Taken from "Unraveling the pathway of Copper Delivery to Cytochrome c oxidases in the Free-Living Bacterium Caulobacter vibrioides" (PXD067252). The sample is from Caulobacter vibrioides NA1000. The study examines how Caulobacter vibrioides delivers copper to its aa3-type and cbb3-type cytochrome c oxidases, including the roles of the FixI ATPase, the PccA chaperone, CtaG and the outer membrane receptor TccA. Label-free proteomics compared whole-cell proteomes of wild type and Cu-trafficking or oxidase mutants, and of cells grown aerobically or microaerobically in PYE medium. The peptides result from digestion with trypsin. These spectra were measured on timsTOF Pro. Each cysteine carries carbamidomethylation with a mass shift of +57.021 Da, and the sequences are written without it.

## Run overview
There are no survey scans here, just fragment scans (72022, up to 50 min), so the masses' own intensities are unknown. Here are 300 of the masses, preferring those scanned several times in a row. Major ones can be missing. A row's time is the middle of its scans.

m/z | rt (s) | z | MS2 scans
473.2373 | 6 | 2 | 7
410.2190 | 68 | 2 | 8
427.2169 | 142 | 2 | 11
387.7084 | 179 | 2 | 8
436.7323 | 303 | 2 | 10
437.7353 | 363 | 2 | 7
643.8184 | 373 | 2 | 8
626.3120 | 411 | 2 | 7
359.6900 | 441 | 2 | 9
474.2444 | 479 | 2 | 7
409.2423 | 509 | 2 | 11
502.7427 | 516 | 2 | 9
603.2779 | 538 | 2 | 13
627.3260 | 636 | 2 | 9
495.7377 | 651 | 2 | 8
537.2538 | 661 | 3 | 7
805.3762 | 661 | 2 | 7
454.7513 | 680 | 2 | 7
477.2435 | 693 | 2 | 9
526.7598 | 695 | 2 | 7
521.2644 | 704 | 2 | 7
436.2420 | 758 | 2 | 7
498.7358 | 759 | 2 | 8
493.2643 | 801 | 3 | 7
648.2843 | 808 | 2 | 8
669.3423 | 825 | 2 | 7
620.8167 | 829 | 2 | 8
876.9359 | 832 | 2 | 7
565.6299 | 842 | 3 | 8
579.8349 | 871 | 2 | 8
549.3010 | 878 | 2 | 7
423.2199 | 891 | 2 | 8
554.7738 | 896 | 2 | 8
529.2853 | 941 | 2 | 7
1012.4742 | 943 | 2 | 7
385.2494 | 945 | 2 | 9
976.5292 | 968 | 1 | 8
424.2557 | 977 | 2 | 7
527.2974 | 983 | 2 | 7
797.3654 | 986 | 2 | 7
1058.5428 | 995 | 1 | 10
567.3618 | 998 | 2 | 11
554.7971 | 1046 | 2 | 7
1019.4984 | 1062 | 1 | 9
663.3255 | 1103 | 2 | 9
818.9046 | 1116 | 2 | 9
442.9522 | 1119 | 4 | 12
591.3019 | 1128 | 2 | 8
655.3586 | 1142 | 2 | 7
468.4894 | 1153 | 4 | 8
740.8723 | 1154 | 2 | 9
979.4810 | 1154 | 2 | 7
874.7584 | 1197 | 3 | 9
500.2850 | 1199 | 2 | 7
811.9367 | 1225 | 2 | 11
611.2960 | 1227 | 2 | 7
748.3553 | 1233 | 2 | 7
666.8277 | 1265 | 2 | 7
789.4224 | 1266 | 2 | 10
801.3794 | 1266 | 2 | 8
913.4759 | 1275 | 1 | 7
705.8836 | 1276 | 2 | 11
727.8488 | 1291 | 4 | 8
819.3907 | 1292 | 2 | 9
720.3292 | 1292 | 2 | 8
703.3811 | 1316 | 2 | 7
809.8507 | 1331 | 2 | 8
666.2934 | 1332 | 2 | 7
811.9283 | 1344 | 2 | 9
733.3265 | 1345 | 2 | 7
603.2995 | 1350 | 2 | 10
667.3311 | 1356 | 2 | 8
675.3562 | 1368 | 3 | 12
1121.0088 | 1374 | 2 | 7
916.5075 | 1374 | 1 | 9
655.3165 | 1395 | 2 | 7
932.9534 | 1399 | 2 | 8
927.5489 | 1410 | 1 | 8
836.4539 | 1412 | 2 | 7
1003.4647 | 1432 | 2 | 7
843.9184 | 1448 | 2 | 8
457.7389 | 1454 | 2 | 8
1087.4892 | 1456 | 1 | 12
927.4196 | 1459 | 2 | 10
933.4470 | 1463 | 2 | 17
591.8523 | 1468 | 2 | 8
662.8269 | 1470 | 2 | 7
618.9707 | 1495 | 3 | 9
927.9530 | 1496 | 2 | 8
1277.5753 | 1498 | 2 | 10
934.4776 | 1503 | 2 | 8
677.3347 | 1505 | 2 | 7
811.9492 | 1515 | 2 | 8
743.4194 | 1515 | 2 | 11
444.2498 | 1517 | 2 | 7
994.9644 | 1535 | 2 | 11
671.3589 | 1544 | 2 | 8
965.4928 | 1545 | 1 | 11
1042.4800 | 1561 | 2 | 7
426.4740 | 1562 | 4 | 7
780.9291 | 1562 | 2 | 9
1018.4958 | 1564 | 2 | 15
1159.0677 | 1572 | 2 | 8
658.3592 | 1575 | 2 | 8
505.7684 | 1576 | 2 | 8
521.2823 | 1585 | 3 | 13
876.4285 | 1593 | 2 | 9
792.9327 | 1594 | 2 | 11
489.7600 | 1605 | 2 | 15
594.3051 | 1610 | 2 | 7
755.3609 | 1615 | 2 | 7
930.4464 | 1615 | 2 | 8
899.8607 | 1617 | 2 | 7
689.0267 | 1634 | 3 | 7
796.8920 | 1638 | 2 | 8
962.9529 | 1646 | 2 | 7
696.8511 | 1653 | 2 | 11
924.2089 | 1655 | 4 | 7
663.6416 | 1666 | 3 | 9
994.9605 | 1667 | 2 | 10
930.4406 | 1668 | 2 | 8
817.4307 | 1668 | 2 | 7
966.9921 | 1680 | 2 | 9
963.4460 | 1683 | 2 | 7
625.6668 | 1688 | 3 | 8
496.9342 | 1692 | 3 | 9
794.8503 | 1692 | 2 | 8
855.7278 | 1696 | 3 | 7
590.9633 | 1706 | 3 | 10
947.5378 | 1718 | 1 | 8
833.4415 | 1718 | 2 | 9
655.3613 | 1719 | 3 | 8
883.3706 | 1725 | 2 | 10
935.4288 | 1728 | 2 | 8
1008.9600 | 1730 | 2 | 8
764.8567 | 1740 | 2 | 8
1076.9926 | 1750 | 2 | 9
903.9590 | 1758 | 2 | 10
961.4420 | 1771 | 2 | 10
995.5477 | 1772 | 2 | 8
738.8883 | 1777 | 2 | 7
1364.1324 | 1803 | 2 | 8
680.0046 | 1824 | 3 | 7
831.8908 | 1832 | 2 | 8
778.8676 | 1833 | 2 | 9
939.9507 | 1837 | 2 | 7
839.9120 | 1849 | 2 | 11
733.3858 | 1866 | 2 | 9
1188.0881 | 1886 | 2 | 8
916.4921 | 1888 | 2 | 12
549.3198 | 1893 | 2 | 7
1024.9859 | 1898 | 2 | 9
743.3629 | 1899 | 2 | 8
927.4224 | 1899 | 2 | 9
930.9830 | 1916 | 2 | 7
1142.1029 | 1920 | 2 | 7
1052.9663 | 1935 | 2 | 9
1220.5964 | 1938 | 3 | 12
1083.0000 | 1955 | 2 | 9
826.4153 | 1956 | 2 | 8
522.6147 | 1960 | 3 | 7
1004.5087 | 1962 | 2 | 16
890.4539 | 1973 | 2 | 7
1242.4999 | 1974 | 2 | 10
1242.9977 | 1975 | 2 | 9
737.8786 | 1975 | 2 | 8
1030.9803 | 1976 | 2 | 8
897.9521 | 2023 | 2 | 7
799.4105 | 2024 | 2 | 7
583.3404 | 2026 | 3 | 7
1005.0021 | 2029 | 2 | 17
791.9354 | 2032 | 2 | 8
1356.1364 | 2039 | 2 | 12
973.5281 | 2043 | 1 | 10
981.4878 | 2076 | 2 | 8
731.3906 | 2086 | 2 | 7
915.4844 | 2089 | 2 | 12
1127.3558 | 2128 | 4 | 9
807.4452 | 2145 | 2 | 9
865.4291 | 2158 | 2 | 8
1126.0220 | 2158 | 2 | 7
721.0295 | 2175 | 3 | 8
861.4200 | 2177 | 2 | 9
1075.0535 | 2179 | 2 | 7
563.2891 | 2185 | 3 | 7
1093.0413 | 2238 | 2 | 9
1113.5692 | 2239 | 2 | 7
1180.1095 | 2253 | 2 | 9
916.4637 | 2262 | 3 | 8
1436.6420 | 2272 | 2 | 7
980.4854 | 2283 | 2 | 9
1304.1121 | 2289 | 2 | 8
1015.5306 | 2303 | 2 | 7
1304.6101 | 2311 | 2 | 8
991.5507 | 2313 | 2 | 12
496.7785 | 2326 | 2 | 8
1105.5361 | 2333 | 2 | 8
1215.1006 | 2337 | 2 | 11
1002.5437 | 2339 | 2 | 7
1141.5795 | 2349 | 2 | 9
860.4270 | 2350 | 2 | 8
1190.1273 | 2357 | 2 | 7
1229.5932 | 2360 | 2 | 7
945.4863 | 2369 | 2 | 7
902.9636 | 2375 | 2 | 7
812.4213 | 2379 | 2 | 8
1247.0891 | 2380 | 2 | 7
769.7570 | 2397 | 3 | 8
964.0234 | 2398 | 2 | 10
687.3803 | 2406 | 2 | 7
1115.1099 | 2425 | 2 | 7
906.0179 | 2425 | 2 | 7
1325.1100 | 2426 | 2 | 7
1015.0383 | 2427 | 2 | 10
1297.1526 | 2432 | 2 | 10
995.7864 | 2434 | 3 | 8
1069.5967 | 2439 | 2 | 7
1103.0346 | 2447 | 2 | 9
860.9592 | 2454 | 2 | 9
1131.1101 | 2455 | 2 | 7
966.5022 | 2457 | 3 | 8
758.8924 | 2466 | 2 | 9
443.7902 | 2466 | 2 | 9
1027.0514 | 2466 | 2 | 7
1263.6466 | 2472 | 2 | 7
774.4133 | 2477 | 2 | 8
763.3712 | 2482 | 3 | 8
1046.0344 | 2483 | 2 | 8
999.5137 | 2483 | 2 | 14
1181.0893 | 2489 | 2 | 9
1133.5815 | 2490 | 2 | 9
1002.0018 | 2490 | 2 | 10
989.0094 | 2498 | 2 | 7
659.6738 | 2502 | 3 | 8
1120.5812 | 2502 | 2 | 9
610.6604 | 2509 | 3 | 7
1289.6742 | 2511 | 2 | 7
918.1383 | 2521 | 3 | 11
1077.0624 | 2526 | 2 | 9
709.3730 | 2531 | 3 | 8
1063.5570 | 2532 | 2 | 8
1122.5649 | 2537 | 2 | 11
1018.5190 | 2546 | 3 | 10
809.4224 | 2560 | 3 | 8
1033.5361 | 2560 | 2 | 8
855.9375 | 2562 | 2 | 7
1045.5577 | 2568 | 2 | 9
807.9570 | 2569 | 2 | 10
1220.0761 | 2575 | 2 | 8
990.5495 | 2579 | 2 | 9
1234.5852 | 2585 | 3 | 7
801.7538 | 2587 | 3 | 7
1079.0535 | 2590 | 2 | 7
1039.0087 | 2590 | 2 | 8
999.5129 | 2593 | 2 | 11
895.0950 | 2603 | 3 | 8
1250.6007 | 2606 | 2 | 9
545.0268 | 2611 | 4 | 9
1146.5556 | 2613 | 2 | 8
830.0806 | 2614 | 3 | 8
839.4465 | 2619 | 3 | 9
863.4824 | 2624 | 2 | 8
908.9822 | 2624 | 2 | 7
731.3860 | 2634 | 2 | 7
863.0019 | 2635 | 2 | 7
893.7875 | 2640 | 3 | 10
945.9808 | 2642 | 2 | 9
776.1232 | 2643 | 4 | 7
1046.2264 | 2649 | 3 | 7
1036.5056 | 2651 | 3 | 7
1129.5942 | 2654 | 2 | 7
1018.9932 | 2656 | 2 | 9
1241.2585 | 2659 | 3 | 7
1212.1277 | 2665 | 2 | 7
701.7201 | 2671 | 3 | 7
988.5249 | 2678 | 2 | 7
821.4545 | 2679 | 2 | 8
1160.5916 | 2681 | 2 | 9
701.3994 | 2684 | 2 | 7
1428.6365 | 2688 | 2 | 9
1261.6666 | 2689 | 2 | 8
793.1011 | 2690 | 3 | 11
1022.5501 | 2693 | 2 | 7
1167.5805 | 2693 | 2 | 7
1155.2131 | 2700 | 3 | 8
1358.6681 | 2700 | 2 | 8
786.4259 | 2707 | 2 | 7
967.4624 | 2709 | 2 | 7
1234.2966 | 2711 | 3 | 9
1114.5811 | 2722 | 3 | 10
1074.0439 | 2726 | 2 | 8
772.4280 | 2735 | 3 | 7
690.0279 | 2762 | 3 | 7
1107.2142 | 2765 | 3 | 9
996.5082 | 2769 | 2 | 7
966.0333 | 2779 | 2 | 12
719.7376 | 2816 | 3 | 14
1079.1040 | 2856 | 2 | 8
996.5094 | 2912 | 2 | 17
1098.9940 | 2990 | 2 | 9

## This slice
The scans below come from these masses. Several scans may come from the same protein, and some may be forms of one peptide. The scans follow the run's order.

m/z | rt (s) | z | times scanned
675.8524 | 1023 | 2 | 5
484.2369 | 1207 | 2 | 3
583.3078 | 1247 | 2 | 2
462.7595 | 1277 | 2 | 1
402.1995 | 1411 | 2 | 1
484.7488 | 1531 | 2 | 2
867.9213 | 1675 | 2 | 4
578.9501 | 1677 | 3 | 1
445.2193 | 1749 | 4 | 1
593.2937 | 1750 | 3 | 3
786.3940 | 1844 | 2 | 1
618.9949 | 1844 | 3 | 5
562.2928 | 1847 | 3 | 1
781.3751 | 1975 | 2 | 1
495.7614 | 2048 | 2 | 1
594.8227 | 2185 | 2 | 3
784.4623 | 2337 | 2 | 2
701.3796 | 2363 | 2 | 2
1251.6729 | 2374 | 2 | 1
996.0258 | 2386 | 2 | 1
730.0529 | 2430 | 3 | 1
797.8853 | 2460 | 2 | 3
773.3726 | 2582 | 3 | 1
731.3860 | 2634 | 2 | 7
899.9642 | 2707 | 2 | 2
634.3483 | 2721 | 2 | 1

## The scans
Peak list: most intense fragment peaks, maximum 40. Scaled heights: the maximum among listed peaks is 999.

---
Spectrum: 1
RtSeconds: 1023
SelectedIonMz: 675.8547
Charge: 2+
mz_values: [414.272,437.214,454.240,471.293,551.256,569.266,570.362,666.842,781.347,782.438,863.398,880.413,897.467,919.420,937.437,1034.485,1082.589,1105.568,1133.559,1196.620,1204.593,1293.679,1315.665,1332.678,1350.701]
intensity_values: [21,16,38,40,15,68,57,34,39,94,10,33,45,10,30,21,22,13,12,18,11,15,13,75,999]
Ions assigned: 414.27 y4, 471.29 y5 +G, 570.36 y6 +V, 782.44 y8 +PD, 897.47 y9 +D, 1082.59 y11 +GK, 1196.62 y12 +N, 1293.68 y13 +P, 454.24 b5, 569.27 b6 +D, 781.35 b8 +PD, 880.41 b9 +V, 937.44 b10 +G, 1034.49 b11 +P, 1133.56 b12 +V, 1204.59 b13 +A, 437.21 b5-NH3, 551.26 b6-H2O, 863.40 b9-NH3, 919.42 b10-H2O, 1105.57 a12, 666.84 precursor-H2O²⁺, 1350.70 precursor
Match: GPNGKDPDVGPVAK
Probability correct: 0.99
Also possible: none close
Protein: Peptidase, M16 family (CCNA_02721, A0A0H3CCX1)

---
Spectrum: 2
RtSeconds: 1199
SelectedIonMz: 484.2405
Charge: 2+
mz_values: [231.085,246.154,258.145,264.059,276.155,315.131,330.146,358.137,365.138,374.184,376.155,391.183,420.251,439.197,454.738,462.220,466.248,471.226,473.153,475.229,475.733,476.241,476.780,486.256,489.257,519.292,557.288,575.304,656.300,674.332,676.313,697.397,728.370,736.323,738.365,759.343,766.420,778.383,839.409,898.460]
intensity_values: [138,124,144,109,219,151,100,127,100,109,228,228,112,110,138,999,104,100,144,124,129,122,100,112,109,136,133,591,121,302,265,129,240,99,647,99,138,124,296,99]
Ions assigned: 276.16 y2 +EK, 391.18 y3 +D, 462.22 y4 +A, 575.30 y5 +L, 738.37 y6 +Y, 839.41 y7 +T, 258.15 y2-H2O, 557.29 y5-H2O
Match: QTYLADEK
Probability correct: 0.99
Also possible: none close
Protein: Peptidase, M16 family (CCNA_02721, A0A0H3CCX1)

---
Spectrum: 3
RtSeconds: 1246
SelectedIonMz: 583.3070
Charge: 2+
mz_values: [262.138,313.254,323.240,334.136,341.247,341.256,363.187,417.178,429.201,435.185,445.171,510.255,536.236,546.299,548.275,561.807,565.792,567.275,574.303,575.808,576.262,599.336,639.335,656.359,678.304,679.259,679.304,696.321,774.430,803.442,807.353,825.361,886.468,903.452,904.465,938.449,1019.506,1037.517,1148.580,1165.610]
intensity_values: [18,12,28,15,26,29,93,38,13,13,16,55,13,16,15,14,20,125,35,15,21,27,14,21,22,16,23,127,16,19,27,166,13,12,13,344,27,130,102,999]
Ions assigned: 262.14 y2 +DK, 363.19 y3 +T, 510.26 y4 +F, 567.28 y5 +G, 696.32 y6 +E, 825.36 y7 +E, 938.45 y8 +I, 1037.52 y9 +V, 341.26 b3 +KVI, 599.34 b5 +EE, 656.36 b6 +G, 803.44 b7 +F, 904.47 b8 +T, 1019.51 b9 +D, 678.30 y6-H2O, 679.30 y6-NH3, 807.35 y7-H2O, 323.24 b3-H2O, 639.34 b6-NH3, 886.47 b8-H2O, 313.25 a3, 574.30 precursor-H2O²⁺, 1165.61 precursor, 435.19 int EGFT
Match: KVIEEGFTDK
Probability correct: 0.99
Also possible: none close
Protein: K(+)-insensitive pyrophosphate-energized proton pump (hppA, Q9A8J0)

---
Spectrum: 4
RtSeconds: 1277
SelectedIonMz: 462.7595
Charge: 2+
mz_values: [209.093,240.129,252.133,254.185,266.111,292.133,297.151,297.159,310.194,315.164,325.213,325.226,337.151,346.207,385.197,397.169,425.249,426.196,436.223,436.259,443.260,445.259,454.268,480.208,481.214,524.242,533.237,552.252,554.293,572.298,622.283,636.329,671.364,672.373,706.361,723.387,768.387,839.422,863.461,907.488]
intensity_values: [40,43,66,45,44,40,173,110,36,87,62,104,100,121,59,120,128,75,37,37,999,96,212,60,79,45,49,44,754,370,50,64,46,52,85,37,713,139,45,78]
Ions assigned: 346.21 y4, 443.26 y5 +P, 572.30 y6 +E, 671.36 y7 +V, 636.33 b7, 554.29 y6-H2O, 297.15 int PGAA
Match: ALS[Dehydrated]VEPGAAK
Probability correct: 0.85
Also possible: none close
Protein: 2-polyprenyl-6-methoxyphenol hydroxylase (CCNA_00106, A0A0H3C4H9)

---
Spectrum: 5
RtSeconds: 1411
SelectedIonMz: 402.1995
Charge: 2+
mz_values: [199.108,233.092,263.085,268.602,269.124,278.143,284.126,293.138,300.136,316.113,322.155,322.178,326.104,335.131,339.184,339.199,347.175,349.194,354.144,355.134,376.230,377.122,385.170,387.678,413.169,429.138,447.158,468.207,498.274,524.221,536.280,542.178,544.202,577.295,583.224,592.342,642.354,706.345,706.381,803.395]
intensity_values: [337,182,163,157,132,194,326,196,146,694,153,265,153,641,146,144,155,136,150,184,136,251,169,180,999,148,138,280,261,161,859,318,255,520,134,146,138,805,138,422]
Ions assigned: 577.30 y5, 706.35 y6 +E, 284.13 b3 +PEG, 413.17 b4 +E, 544.20 b5 +M, 199.11 a2, 385.17 a4, 803.40 precursor, 316.11 int EGE, 447.16 int EGEM
Match: PEGEMIK
Probability correct: 0.95
Also possible: none close
Protein: Peptidase, M16 family (CCNA_02721, A0A0H3CCX1)

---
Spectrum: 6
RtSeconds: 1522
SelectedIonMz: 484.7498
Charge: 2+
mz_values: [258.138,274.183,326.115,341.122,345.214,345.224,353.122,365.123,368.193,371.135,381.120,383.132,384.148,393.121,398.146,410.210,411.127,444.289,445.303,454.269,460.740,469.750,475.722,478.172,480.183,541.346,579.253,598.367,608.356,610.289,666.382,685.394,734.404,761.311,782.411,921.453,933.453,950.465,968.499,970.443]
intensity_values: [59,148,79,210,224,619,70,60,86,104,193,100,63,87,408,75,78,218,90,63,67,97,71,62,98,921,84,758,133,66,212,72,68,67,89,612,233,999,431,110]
Ions assigned: 274.18 y2 +VR, 345.22 y3 +A, 444.29 y4 +V, 541.35 y5 +P, 598.37 y6 +G, 685.39 y7 +S, 782.41 y8 +N[Ammonia-loss], 371.14 b3 +WN[Ammonia-loss]S, 353.12 b3-H2O, 411.13 b4-NH3
Match: WN[Ammonia-loss]SGPVAVR
Probability correct: 0.75
Also possible: none close
Protein: Uncharacterized protein (CCNA_00594, A0A0H3C660), if the peptide is right

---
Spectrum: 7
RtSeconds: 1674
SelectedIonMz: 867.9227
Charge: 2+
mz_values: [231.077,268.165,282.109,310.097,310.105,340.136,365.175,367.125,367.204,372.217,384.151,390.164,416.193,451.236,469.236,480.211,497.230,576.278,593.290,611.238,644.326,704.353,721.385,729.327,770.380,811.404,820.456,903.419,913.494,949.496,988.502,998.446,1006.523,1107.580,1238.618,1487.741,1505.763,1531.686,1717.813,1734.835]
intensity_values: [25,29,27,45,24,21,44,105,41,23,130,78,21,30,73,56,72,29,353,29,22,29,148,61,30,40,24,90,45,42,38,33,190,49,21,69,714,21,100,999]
Ions assigned: 367.20 y3 +YGK, 593.29 y5 +PE, 721.39 y6 +K, 820.46 y7 +V, 949.50 y8 +E, 1006.52 y9 +G, 1107.58 y10 +T, 1238.62 y11 +M, 1505.76 y14 +PGI, 384.15 b4, 497.23 b5 +I, 729.33 b7 +MT, 1531.69 b14, 704.35 y6-NH3, 988.50 y9-H2O, 1487.74 y14-H2O, 310.11 b3-NH3, 367.13 b4-NH3, 480.21 b5-NH3, 611.24 b6-NH3, 469.24 a5, 1734.84 precursor, 268.17 int PGI, 390.16 int PEY
Match: DNPGIMTGEVKPEYGK
Probability correct: 0.99
Also possible: none close
Protein: K(+)-insensitive pyrophosphate-energized proton pump (hppA, Q9A8J0)

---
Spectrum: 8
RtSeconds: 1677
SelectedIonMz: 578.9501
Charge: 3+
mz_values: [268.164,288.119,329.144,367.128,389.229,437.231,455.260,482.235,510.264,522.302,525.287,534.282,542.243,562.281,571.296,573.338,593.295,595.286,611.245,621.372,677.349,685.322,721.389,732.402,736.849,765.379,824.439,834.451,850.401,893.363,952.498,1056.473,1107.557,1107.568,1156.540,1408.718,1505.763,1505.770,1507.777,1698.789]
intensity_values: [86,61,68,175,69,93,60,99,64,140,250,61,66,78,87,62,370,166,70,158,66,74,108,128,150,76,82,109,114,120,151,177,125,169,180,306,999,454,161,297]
The same neutral mass as scan 7, at another charge and at about the same time. Recurring here: that scan's y5, y6, y10 and y14.
Ions assigned: 593.30 y5, 721.39 y6 +K, 1107.57 y10, 1408.72 y13 +GIM, 1505.77 y14 +P, 367.13 b4-NH3, 611.25 b6-NH3, 268.16 int PGI, 288.12 int TGE
Match: DNPGIMTGEVKPEYGK
Probability correct: 0.90
Also possible: none close
Protein: K(+)-insensitive pyrophosphate-energized proton pump (hppA, Q9A8J0)

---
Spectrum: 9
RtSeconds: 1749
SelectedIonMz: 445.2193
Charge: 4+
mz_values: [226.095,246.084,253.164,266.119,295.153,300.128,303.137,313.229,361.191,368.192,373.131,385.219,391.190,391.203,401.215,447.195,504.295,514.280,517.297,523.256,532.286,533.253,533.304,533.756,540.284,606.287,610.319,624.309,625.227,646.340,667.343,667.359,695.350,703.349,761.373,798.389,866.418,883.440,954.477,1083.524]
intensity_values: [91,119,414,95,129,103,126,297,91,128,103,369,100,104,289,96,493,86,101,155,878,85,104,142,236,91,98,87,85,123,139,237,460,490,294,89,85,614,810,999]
Ions assigned: 401.22 y3 +PER, 883.44 y6 +YYR, 295.15 y6³⁺, 954.48 y7 +A, 1083.52 y8 +E, 385.22 b3 +IRD, 532.29 b4 +F, 695.35 b5 +Y, 540.28 y4-NH3, 703.35 y5-NH3, 866.42 y6-NH3, 533.25 y8-H2O²⁺, 533.76 y8-NH3²⁺, 253.16 b2-NH3, 368.19 b3-NH3, 514.28 b4-H2O, 504.30 a4, 667.36 a5
Match: IRDFYEAYYRPER
Probability correct: 0.99
Also possible: none close
Protein: Peptidase, M16 family (CCNA_02721, A0A0H3CCX1)

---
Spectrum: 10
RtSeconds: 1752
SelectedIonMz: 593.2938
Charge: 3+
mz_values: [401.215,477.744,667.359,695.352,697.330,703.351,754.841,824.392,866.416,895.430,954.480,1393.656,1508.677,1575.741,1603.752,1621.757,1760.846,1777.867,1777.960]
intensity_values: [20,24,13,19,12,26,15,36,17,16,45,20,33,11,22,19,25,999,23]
The same neutral mass as scan 9, in a different charge state and at about the same time. Shared peaks include that scan's b5, y3 and y7.
Ions assigned: 401.22 y3 +PER, 954.48 y7, 477.74 y7²⁺, 1393.66 y10 +FYE, 697.33 y10²⁺, 1508.68 y11 +D, 754.84 y11²⁺, 695.35 b5, 824.39 b6 +E, 895.43 b7 +A, 1603.75 b12, 703.35 y5-NH3, 866.42 y6-NH3, 667.36 a5, 1777.87 precursor
Match: IRDFYEAYYRPER
Probability correct: 0.99
Also possible: none close
Protein: Peptidase, M16 family (CCNA_02721, A0A0H3CCX1)

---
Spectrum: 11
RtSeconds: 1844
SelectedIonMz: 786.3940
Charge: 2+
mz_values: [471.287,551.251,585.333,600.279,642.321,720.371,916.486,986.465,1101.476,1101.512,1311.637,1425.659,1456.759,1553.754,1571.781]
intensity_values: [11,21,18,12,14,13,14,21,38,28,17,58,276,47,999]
Ions assigned: 471.29 y4, 585.33 y5 +N, 916.49 y8 +PAY, 1456.76 y13, 1101.51 b10, 551.25 b10²⁺, 1311.64 b12 +PL, 1425.66 b13 +N, 720.37 y13-NH3²⁺, 1571.78 precursor
Match: DPETGRPAYNPLNK
Probability correct: 0.90
Also possible: none close
Protein: Uncharacterized protein (CCNA_00594, A0A0H3C660)

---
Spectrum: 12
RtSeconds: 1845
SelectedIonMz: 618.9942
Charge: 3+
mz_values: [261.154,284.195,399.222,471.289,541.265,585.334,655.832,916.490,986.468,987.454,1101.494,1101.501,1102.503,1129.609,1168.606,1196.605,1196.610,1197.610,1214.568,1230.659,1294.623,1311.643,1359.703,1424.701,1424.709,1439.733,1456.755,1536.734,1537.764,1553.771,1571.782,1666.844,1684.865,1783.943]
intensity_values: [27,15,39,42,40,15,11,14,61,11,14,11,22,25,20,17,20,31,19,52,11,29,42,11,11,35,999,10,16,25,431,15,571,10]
Against scan 11, this peptide measures about 283.19 Da heavier. Recurring here: that scan's y4, y5, y8 and y13.
Ions assigned: 261.15 y2 +NK, 471.29 y4 +PL, 585.33 y5 +N, 916.49 y8 +PAY, 1129.61 y10 +GR, 1230.66 y11 +T, 1359.70 y12 +E, 1456.76 y13 +P, 1571.78 y14 +D, 1684.87 y15 +I, 1783.94 y16 +V, 284.20 b3 +AVI, 399.22 b4 +D, 1439.73 y13-NH3, 1553.77 y14-H2O, 1666.84 y15-H2O
Match: AVIDPETGRPAYNPLNK
Probability correct: 0.99
Also possible: none close
Protein: Uncharacterized protein (CCNA_00594, A0A0H3C660)

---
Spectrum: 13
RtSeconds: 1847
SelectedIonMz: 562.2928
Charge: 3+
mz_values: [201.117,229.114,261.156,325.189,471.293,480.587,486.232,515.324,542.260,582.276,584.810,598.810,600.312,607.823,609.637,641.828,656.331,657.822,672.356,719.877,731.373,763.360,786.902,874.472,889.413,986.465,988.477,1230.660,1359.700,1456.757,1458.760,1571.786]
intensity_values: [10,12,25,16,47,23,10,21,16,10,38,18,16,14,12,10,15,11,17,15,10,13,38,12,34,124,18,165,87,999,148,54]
Relative to scan 12, this peptide measures about 170.10 Da lighter. Shared peaks include that scan's y2, y4, y11, y12, y13 and y14.
Ions assigned: 261.16 y2 +NK, 471.29 y4 +PL, 1230.66 y11, 1359.70 y12 +E, 1456.76 y13 +P, 1571.79 y14 +D, 731.37 y6-NH3, 719.88 y13-H2O²⁺, 542.26 b10-NH3²⁺, 325.19 int NPL
Match: IDPETGRPAYNPLNK
Probability correct: 0.99
Also possible: none close
Protein: Uncharacterized protein (CCNA_00594, A0A0H3C660)

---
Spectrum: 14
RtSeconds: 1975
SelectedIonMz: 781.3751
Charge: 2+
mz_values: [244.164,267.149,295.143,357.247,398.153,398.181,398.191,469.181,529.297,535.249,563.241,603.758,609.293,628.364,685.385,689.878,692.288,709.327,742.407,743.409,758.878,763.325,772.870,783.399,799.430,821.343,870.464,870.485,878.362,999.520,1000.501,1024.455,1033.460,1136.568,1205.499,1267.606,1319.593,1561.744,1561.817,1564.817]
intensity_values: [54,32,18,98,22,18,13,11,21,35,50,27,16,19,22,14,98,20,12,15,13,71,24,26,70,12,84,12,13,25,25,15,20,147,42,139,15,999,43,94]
Ions assigned: 244.16 y2 +PK, 357.25 y3 +L, 529.30 y5 +GD, 628.36 y6 +V, 685.39 y7 +G, 742.41 y8 +G, 799.43 y9 +G, 870.46 y10 +A, 1136.57 y12 +HE, 1267.61 y13 +M, 295.14 b2 +FF, 563.24 b4 +MH, 692.29 b5 +E, 763.33 b6 +A, 1033.46 b10, 1205.50 b12 +GD, 267.15 a2, 398.19 a3, 535.25 a4, 1561.74 precursor
Match: FFMHEAGGGVGDLPK
Probability correct: 0.99
Also possible: none close
Protein: 2-polyprenyl-6-methoxyphenol hydroxylase (CCNA_00106, A0A0H3C4H9)

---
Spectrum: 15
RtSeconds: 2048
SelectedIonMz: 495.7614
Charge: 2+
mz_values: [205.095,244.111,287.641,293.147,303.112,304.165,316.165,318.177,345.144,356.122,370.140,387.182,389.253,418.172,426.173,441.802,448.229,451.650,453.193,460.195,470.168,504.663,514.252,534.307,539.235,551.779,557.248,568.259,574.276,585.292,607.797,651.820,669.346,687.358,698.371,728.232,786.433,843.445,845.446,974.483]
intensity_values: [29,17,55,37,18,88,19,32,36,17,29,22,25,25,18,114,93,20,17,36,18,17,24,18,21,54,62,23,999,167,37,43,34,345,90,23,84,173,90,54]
Ions assigned: 574.28 y5, 287.64 y5²⁺, 687.36 y6 +L, 786.43 y7 +V, 843.45 y8 +G, 205.10 b2 +FG, 304.17 b3 +V, 460.20 y4-NH3, 557.25 y5-NH3, 303.11 int NGM
Match: FGVLPNGMR
Probability correct: 0.99
Also possible: none close
Protein: Peptidase, M16 family (CCNA_02721, A0A0H3CCX1)

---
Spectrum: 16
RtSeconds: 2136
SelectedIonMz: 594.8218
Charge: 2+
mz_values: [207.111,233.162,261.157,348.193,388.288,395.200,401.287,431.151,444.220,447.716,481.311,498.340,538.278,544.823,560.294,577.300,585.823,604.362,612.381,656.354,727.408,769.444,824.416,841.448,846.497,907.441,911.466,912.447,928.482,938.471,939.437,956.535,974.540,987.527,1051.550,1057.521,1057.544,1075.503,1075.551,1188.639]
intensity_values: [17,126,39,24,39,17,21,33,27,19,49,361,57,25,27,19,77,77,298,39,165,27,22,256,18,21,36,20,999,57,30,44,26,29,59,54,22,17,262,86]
Ions assigned: 401.29 y3 +LLR, 498.34 y4 +P, 612.38 y5 +N, 727.41 y6 +D, 841.45 y7 +N, 928.48 y8 +S, 1075.55 y9 +F, 538.28 y9²⁺, 261.16 b2 +IF, 348.19 b3 +S, 481.31 y4-NH3, 824.42 y7-NH3, 1057.54 y9-H2O, 444.22 b4-H2O, 233.16 a2, 1188.64 precursor, 431.15 int SNDN
Match: IFSNDNPLLR
Probability correct: 0.99
Also possible: none close
Protein: 2-polyprenyl-6-methoxyphenol hydroxylase (CCNA_00106, A0A0H3C4H9)

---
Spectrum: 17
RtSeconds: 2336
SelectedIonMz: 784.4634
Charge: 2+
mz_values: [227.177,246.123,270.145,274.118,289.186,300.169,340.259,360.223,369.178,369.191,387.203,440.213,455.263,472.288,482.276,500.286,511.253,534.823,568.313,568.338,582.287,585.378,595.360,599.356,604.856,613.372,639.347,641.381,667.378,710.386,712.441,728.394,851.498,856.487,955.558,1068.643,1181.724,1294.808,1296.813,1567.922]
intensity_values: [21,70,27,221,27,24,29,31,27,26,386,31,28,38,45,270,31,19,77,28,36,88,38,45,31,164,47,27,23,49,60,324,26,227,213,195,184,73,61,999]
Ions assigned: 289.19 y3 +AAK, 360.22 y4 +A, 728.39 y8, 856.49 y9 +K, 955.56 y10 +V, 1068.64 y11 +L, 534.82 y11²⁺, 1181.72 y12 +L, 1294.81 y13 +L, 274.12 b2 +SW, 387.20 b3 +L, 500.29 b4 +L, 613.37 b5 +L, 712.44 b6 +V, 604.86 b11²⁺, 710.39 y8-H2O, 369.19 b3-H2O, 482.28 b4-H2O, 595.36 b5-H2O, 667.38 b13-NH3²⁺, 246.12 a2, 472.29 a4, 585.38 a5, 1567.92 precursor, 227.18 int LL, 300.17 int WL, 340.26 int LLL, 369.18 int PEAA, 440.21 int PEAAA, 511.25 int PEAAAA
Match: SWLLLVKPEAAAAAK
Probability correct: 0.99
Also possible: none close
Protein: Peptidase, M16 family (CCNA_02721, A0A0H3CCX1)

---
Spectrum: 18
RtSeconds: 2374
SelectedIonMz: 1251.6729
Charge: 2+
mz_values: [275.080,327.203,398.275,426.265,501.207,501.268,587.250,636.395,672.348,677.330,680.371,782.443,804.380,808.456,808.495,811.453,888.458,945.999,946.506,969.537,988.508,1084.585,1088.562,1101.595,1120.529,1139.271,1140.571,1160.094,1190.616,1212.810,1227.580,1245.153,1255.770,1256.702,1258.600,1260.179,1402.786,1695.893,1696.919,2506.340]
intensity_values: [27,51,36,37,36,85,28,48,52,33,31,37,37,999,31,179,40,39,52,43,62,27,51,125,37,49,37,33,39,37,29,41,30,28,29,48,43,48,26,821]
Ions assigned: 501.27 y5, 808.46 y8 +PPL, 946.00 y19²⁺, 1088.56 y22²⁺ +VAD, 327.20 b4, 426.27 b5 +V, 988.51 b11, 1101.60 b12 +L, 398.28 a5, 946.51 y19²⁺ M+1
Match: AIAAVADTFGALPARPGDPPLPGAEK
Probability correct: 0.90
Also possible: none close
Protein: Peptidase, M16 family (CCNA_02721, A0A0H3CCX1)

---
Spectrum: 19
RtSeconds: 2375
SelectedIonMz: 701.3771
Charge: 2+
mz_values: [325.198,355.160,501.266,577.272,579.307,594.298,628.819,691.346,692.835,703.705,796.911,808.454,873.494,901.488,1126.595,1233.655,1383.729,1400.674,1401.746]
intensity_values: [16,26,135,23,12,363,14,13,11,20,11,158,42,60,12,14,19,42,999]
Ions assigned: 501.27 y5, 808.45 y8 +PPL, 1233.66 y12, 325.20 b3 +PAR, 594.30 b6 +PGD, 691.35 b7 +P, 901.49 b9 +PL, 1126.60 b12 +PGA, 577.27 b6-NH3, 873.49 a9, 1401.75 precursor, 355.16 int PGAE
Match: PARPGDPPLPGAEK
Probability correct: 0.90
Also possible: none close
Protein: Peptidase, M16 family (CCNA_02721, A0A0H3CCX1)

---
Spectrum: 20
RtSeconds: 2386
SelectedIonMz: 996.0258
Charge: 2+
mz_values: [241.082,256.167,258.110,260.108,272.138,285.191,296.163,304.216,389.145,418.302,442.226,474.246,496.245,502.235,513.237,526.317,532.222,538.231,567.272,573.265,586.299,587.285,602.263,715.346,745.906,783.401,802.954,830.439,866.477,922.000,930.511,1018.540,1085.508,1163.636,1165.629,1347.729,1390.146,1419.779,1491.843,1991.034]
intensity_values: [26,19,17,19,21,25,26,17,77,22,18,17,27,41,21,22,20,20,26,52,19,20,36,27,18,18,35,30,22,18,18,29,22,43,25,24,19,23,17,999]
Ions assigned: 1163.64 y10, 1347.73 y12 +AI, 866.48 y16²⁺, 930.51 y17²⁺ +Q, 260.11 b2 +MQ, 389.15 b3 +E, 502.24 b4 +I, 573.27 b5 +A, 715.35 b7 +AA, 1018.54 y9-NH3, 922.00 y17-NH3²⁺, 1991.03 precursor
Match: MQEIAAAIQEGAQAYLKR
Probability correct: 0.90
Also possible: none close
Protein: K(+)-insensitive pyrophosphate-energized proton pump (hppA, Q9A8J0)

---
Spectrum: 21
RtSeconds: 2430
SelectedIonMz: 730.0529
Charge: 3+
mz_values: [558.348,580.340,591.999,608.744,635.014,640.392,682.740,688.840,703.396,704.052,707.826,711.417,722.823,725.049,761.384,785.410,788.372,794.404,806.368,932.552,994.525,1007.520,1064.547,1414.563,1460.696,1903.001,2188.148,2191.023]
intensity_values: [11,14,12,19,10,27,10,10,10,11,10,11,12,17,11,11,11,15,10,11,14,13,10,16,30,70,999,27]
Ions assigned: 558.35 y4, 932.55 y8, 580.34 y10²⁺ +NL, 1903.00 y16, 635.01 y16³⁺, 1460.70 b13, 1007.52 b18²⁺, 640.39 y5-NH3, 711.42 y6-NH3, 2188.15 precursor
Match: AVDERDTLENLGFAVLNRR
Probability correct: 0.90
Also possible: none close
Protein: Peptidase, M16 family (CCNA_02721, A0A0H3CCX1)

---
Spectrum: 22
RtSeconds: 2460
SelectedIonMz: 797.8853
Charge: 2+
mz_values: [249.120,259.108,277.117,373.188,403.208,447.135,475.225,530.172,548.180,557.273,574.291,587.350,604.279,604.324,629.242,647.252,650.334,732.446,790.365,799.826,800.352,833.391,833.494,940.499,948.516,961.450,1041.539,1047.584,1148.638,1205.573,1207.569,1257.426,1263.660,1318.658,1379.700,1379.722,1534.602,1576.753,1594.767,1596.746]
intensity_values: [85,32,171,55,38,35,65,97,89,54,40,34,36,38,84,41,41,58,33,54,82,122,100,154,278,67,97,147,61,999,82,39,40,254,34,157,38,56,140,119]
Ions assigned: 732.45 y6, 833.49 y7 +T, 948.52 y8 +D, 1047.58 y9 +V, 1148.64 y10 +T, 1263.66 y11 +D, 447.14 b4, 548.18 b5 +T, 647.25 b6 +V, 530.17 b5-H2O, 629.24 b6-H2O, 1594.77 precursor
Match: TDDDTVDTSLMLLR
Probability correct: 0.90
Also possible: none close
Protein: Peptidase, M16 family (CCNA_02721, A0A0H3CCX1)

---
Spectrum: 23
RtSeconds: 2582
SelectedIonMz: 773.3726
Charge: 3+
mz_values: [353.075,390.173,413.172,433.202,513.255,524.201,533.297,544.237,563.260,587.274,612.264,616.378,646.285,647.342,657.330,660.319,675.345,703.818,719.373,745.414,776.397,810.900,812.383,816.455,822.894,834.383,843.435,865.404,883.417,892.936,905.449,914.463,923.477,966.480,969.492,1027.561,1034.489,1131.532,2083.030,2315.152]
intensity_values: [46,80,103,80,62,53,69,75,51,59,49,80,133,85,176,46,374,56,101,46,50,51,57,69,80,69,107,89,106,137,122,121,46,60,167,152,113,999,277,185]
Ions assigned: 533.30 y5, 719.37 y6 +W, 834.38 y7 +D, 905.45 y8 +A, 1034.49 y9 +E, 1131.53 y10 +P, 646.29 y11²⁺ +C, 675.35 b6, 843.44 b8 +PA, 914.46 b9 +A, 1027.56 b10 +L, 657.33 b6-H2O
Match: ATFQNIPAALCPEADWTGDLK
Probability correct: 0.99
Also possible: none close
Protein: Uncharacterized protein (CCNA_00594, A0A0H3C660)

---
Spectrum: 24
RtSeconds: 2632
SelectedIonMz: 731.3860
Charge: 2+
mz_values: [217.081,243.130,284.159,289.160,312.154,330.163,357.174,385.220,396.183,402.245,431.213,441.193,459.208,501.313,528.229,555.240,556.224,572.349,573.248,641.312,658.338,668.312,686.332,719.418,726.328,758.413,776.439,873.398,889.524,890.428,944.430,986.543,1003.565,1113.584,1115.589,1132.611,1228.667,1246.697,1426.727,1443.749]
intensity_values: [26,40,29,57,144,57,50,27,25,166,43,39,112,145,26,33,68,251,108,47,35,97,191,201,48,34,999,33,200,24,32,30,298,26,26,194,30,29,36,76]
Ions assigned: 289.16 y2 +NR, 402.25 y3 +L, 501.31 y4 +V, 572.35 y5 +A, 719.42 y6 +F, 776.44 y7 +G, 889.52 y8 +L, 1003.57 y9 +N, 1132.61 y10 +E, 217.08 b2 +DT, 330.16 b3 +L, 459.21 b4 +E, 573.25 b5 +N, 686.33 b6 +L, 890.43 b8 +GF, 385.22 y3-NH3, 986.54 y9-NH3, 1115.59 y10-NH3, 1228.67 y11-NH3, 312.15 b3-H2O, 441.19 b4-H2O, 555.24 b5-H2O, 556.22 b5-NH3, 726.33 b7-NH3, 873.40 b8-NH3, 944.43 b9-NH3, 431.21 a4, 658.34 a6, 357.17 int LEN
Match: DTLENLGFAVLNR
Probability correct: 0.99
Also possible: none close
Protein: Peptidase, M16 family (CCNA_02721, A0A0H3CCX1)

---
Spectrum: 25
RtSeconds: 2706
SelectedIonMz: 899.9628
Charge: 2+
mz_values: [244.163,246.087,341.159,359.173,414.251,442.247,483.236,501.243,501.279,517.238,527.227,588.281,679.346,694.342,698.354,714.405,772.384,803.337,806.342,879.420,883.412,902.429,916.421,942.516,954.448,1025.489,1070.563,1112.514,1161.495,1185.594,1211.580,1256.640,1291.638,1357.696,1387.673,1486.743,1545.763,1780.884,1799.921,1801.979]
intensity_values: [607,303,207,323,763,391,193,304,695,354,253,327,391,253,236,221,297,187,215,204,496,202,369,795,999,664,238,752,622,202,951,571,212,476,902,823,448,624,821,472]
Ions assigned: 244.16 y2 +PK, 714.41 y6, 942.52 y8 +DI, 1070.56 y9 +Q, 1185.59 y10 +D, 1256.64 y11 +A, 1357.70 y12 +T, 679.35 y12²⁺, 772.38 y13²⁺ +W, 442.25 b4, 954.45 b9-H2O, 414.25 a4, 341.16 int AWT-H2O, 359.17 int AWT
Match: IAAWTADQDIEDLLPK
Probability correct: 0.95
Also possible: none close
Protein: CoA-transferase family III protein (CCNA_03677, A0A0H3CE04)

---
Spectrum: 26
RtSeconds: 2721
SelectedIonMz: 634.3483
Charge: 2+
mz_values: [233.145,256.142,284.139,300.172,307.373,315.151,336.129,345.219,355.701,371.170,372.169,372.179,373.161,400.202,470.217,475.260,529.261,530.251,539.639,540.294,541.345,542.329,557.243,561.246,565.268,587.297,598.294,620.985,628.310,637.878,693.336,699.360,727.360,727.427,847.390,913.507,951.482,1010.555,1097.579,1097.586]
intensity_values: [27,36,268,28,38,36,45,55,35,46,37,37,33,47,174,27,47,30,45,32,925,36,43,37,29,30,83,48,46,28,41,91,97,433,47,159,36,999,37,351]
Ions assigned: 345.22 y3 +IGR, 541.35 y5 +PV, 727.43 y6 +W, 913.51 y7 +W, 1010.56 y8 +P, 1097.59 y9 +S, 727.36 b6, 355.70 y6-NH3²⁺, 540.29 y9-H2O²⁺, 699.36 a6, 256.14 int PW-CO, 284.14 int PW, 371.17 int SPW, 470.22 int PWW
Match: GLSPWWPVIGR
Probability correct: 0.99
Also possible: none close
Protein: CoA-transferase family III protein (CCNA_03677, A0A0H3CE04)

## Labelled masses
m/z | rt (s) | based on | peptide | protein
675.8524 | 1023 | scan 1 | GPNGKDPDVGPVAK | Peptidase, M16 family (A0A0H3CCX1)
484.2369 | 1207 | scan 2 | QTYLADEK | Peptidase, M16 family (A0A0H3CCX1)
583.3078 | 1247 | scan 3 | KVIEEGFTDK | hppA
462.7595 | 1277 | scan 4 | ALS[Dehydrated]VEPGAAK | 2-polyprenyl-6-methoxyphenol hydroxylase (A0A0H3C4H9)
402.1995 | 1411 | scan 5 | PEGEMIK | Peptidase, M16 family (A0A0H3CCX1)
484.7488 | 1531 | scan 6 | WN[Ammonia-loss]SGPVAVR (uncertain) | Uncharacterized protein (A0A0H3C660), if the peptide is right
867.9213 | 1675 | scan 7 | DNPGIMTGEVKPEYGK | hppA
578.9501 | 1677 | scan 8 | DNPGIMTGEVKPEYGK | hppA
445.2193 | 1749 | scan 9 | IRDFYEAYYRPER | Peptidase, M16 family (A0A0H3CCX1)
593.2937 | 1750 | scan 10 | IRDFYEAYYRPER | Peptidase, M16 family (A0A0H3CCX1)
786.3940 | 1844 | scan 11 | DPETGRPAYNPLNK | Uncharacterized protein (A0A0H3C660)
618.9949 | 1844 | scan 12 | AVIDPETGRPAYNPLNK | Uncharacterized protein (A0A0H3C660)
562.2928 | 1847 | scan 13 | IDPETGRPAYNPLNK | Uncharacterized protein (A0A0H3C660)
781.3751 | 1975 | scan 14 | FFMHEAGGGVGDLPK | 2-polyprenyl-6-methoxyphenol hydroxylase (A0A0H3C4H9)
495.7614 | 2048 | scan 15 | FGVLPNGMR | Peptidase, M16 family (A0A0H3CCX1)
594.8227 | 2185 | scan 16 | IFSNDNPLLR | 2-polyprenyl-6-methoxyphenol hydroxylase (A0A0H3C4H9)
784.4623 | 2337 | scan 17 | SWLLLVKPEAAAAAK | Peptidase, M16 family (A0A0H3CCX1)
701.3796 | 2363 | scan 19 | PARPGDPPLPGAEK | Peptidase, M16 family (A0A0H3CCX1)
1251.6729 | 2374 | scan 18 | AIAAVADTFGALPARPGDPPLPGAEK | Peptidase, M16 family (A0A0H3CCX1)
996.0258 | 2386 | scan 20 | MQEIAAAIQEGAQAYLKR | hppA
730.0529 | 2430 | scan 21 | AVDERDTLENLGFAVLNRR | Peptidase, M16 family (A0A0H3CCX1)
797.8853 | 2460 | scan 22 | TDDDTVDTSLMLLR | Peptidase, M16 family (A0A0H3CCX1)
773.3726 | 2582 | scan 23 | ATFQNIPAALCPEADWTGDLK | Uncharacterized protein (A0A0H3C660)
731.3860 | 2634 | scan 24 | DTLENLGFAVLNR | Peptidase, M16 family (A0A0H3CCX1)
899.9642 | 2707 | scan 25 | IAAWTADQDIEDLLPK | CoA-transferase family III protein (A0A0H3CE04)
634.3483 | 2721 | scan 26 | GLSPWWPVIGR | CoA-transferase family III protein (A0A0H3CE04)

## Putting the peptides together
- Scans 1, 2, 5, 9, 10, 15, 17, 18, 19, 21, 22 and 24: 11 peptides of Peptidase, M16 family (CCNA_02721, A0A0H3CCX1). These scans cover residues 77-85, 134-140, 171-184, 252-264, 293-306, 339-357, 752-777 and 954-976 of its 976 residues.
- Scans 3, 7, 8 and 20: 3 peptides of K(+)-insensitive pyrophosphate-energized proton pump (hppA, Q9A8J0). These scans cover residues 36-53, 559-574 and 648-657 of its 712 residues.
- Scans 4, 14 and 16: 3 peptides of 2-polyprenyl-6-methoxyphenol hydroxylase (CCNA_00106, A0A0H3C4H9). These scans cover residues 154-163, 372-381 and 400-414 of its 421 residues.
- Scans 11, 12, 13 and 23: 4 peptides of Uncharacterized protein (CCNA_00594, A0A0H3C660). These scans cover residues 119-139 and 223-239 of its 606 residues. Scan 6 may belong here too.
- Scans 25 and 26: 2 peptides of CoA-transferase family III protein (CCNA_03677, A0A0H3CE04). These scans cover residues 60-70 and 296-311 of its 403 residues.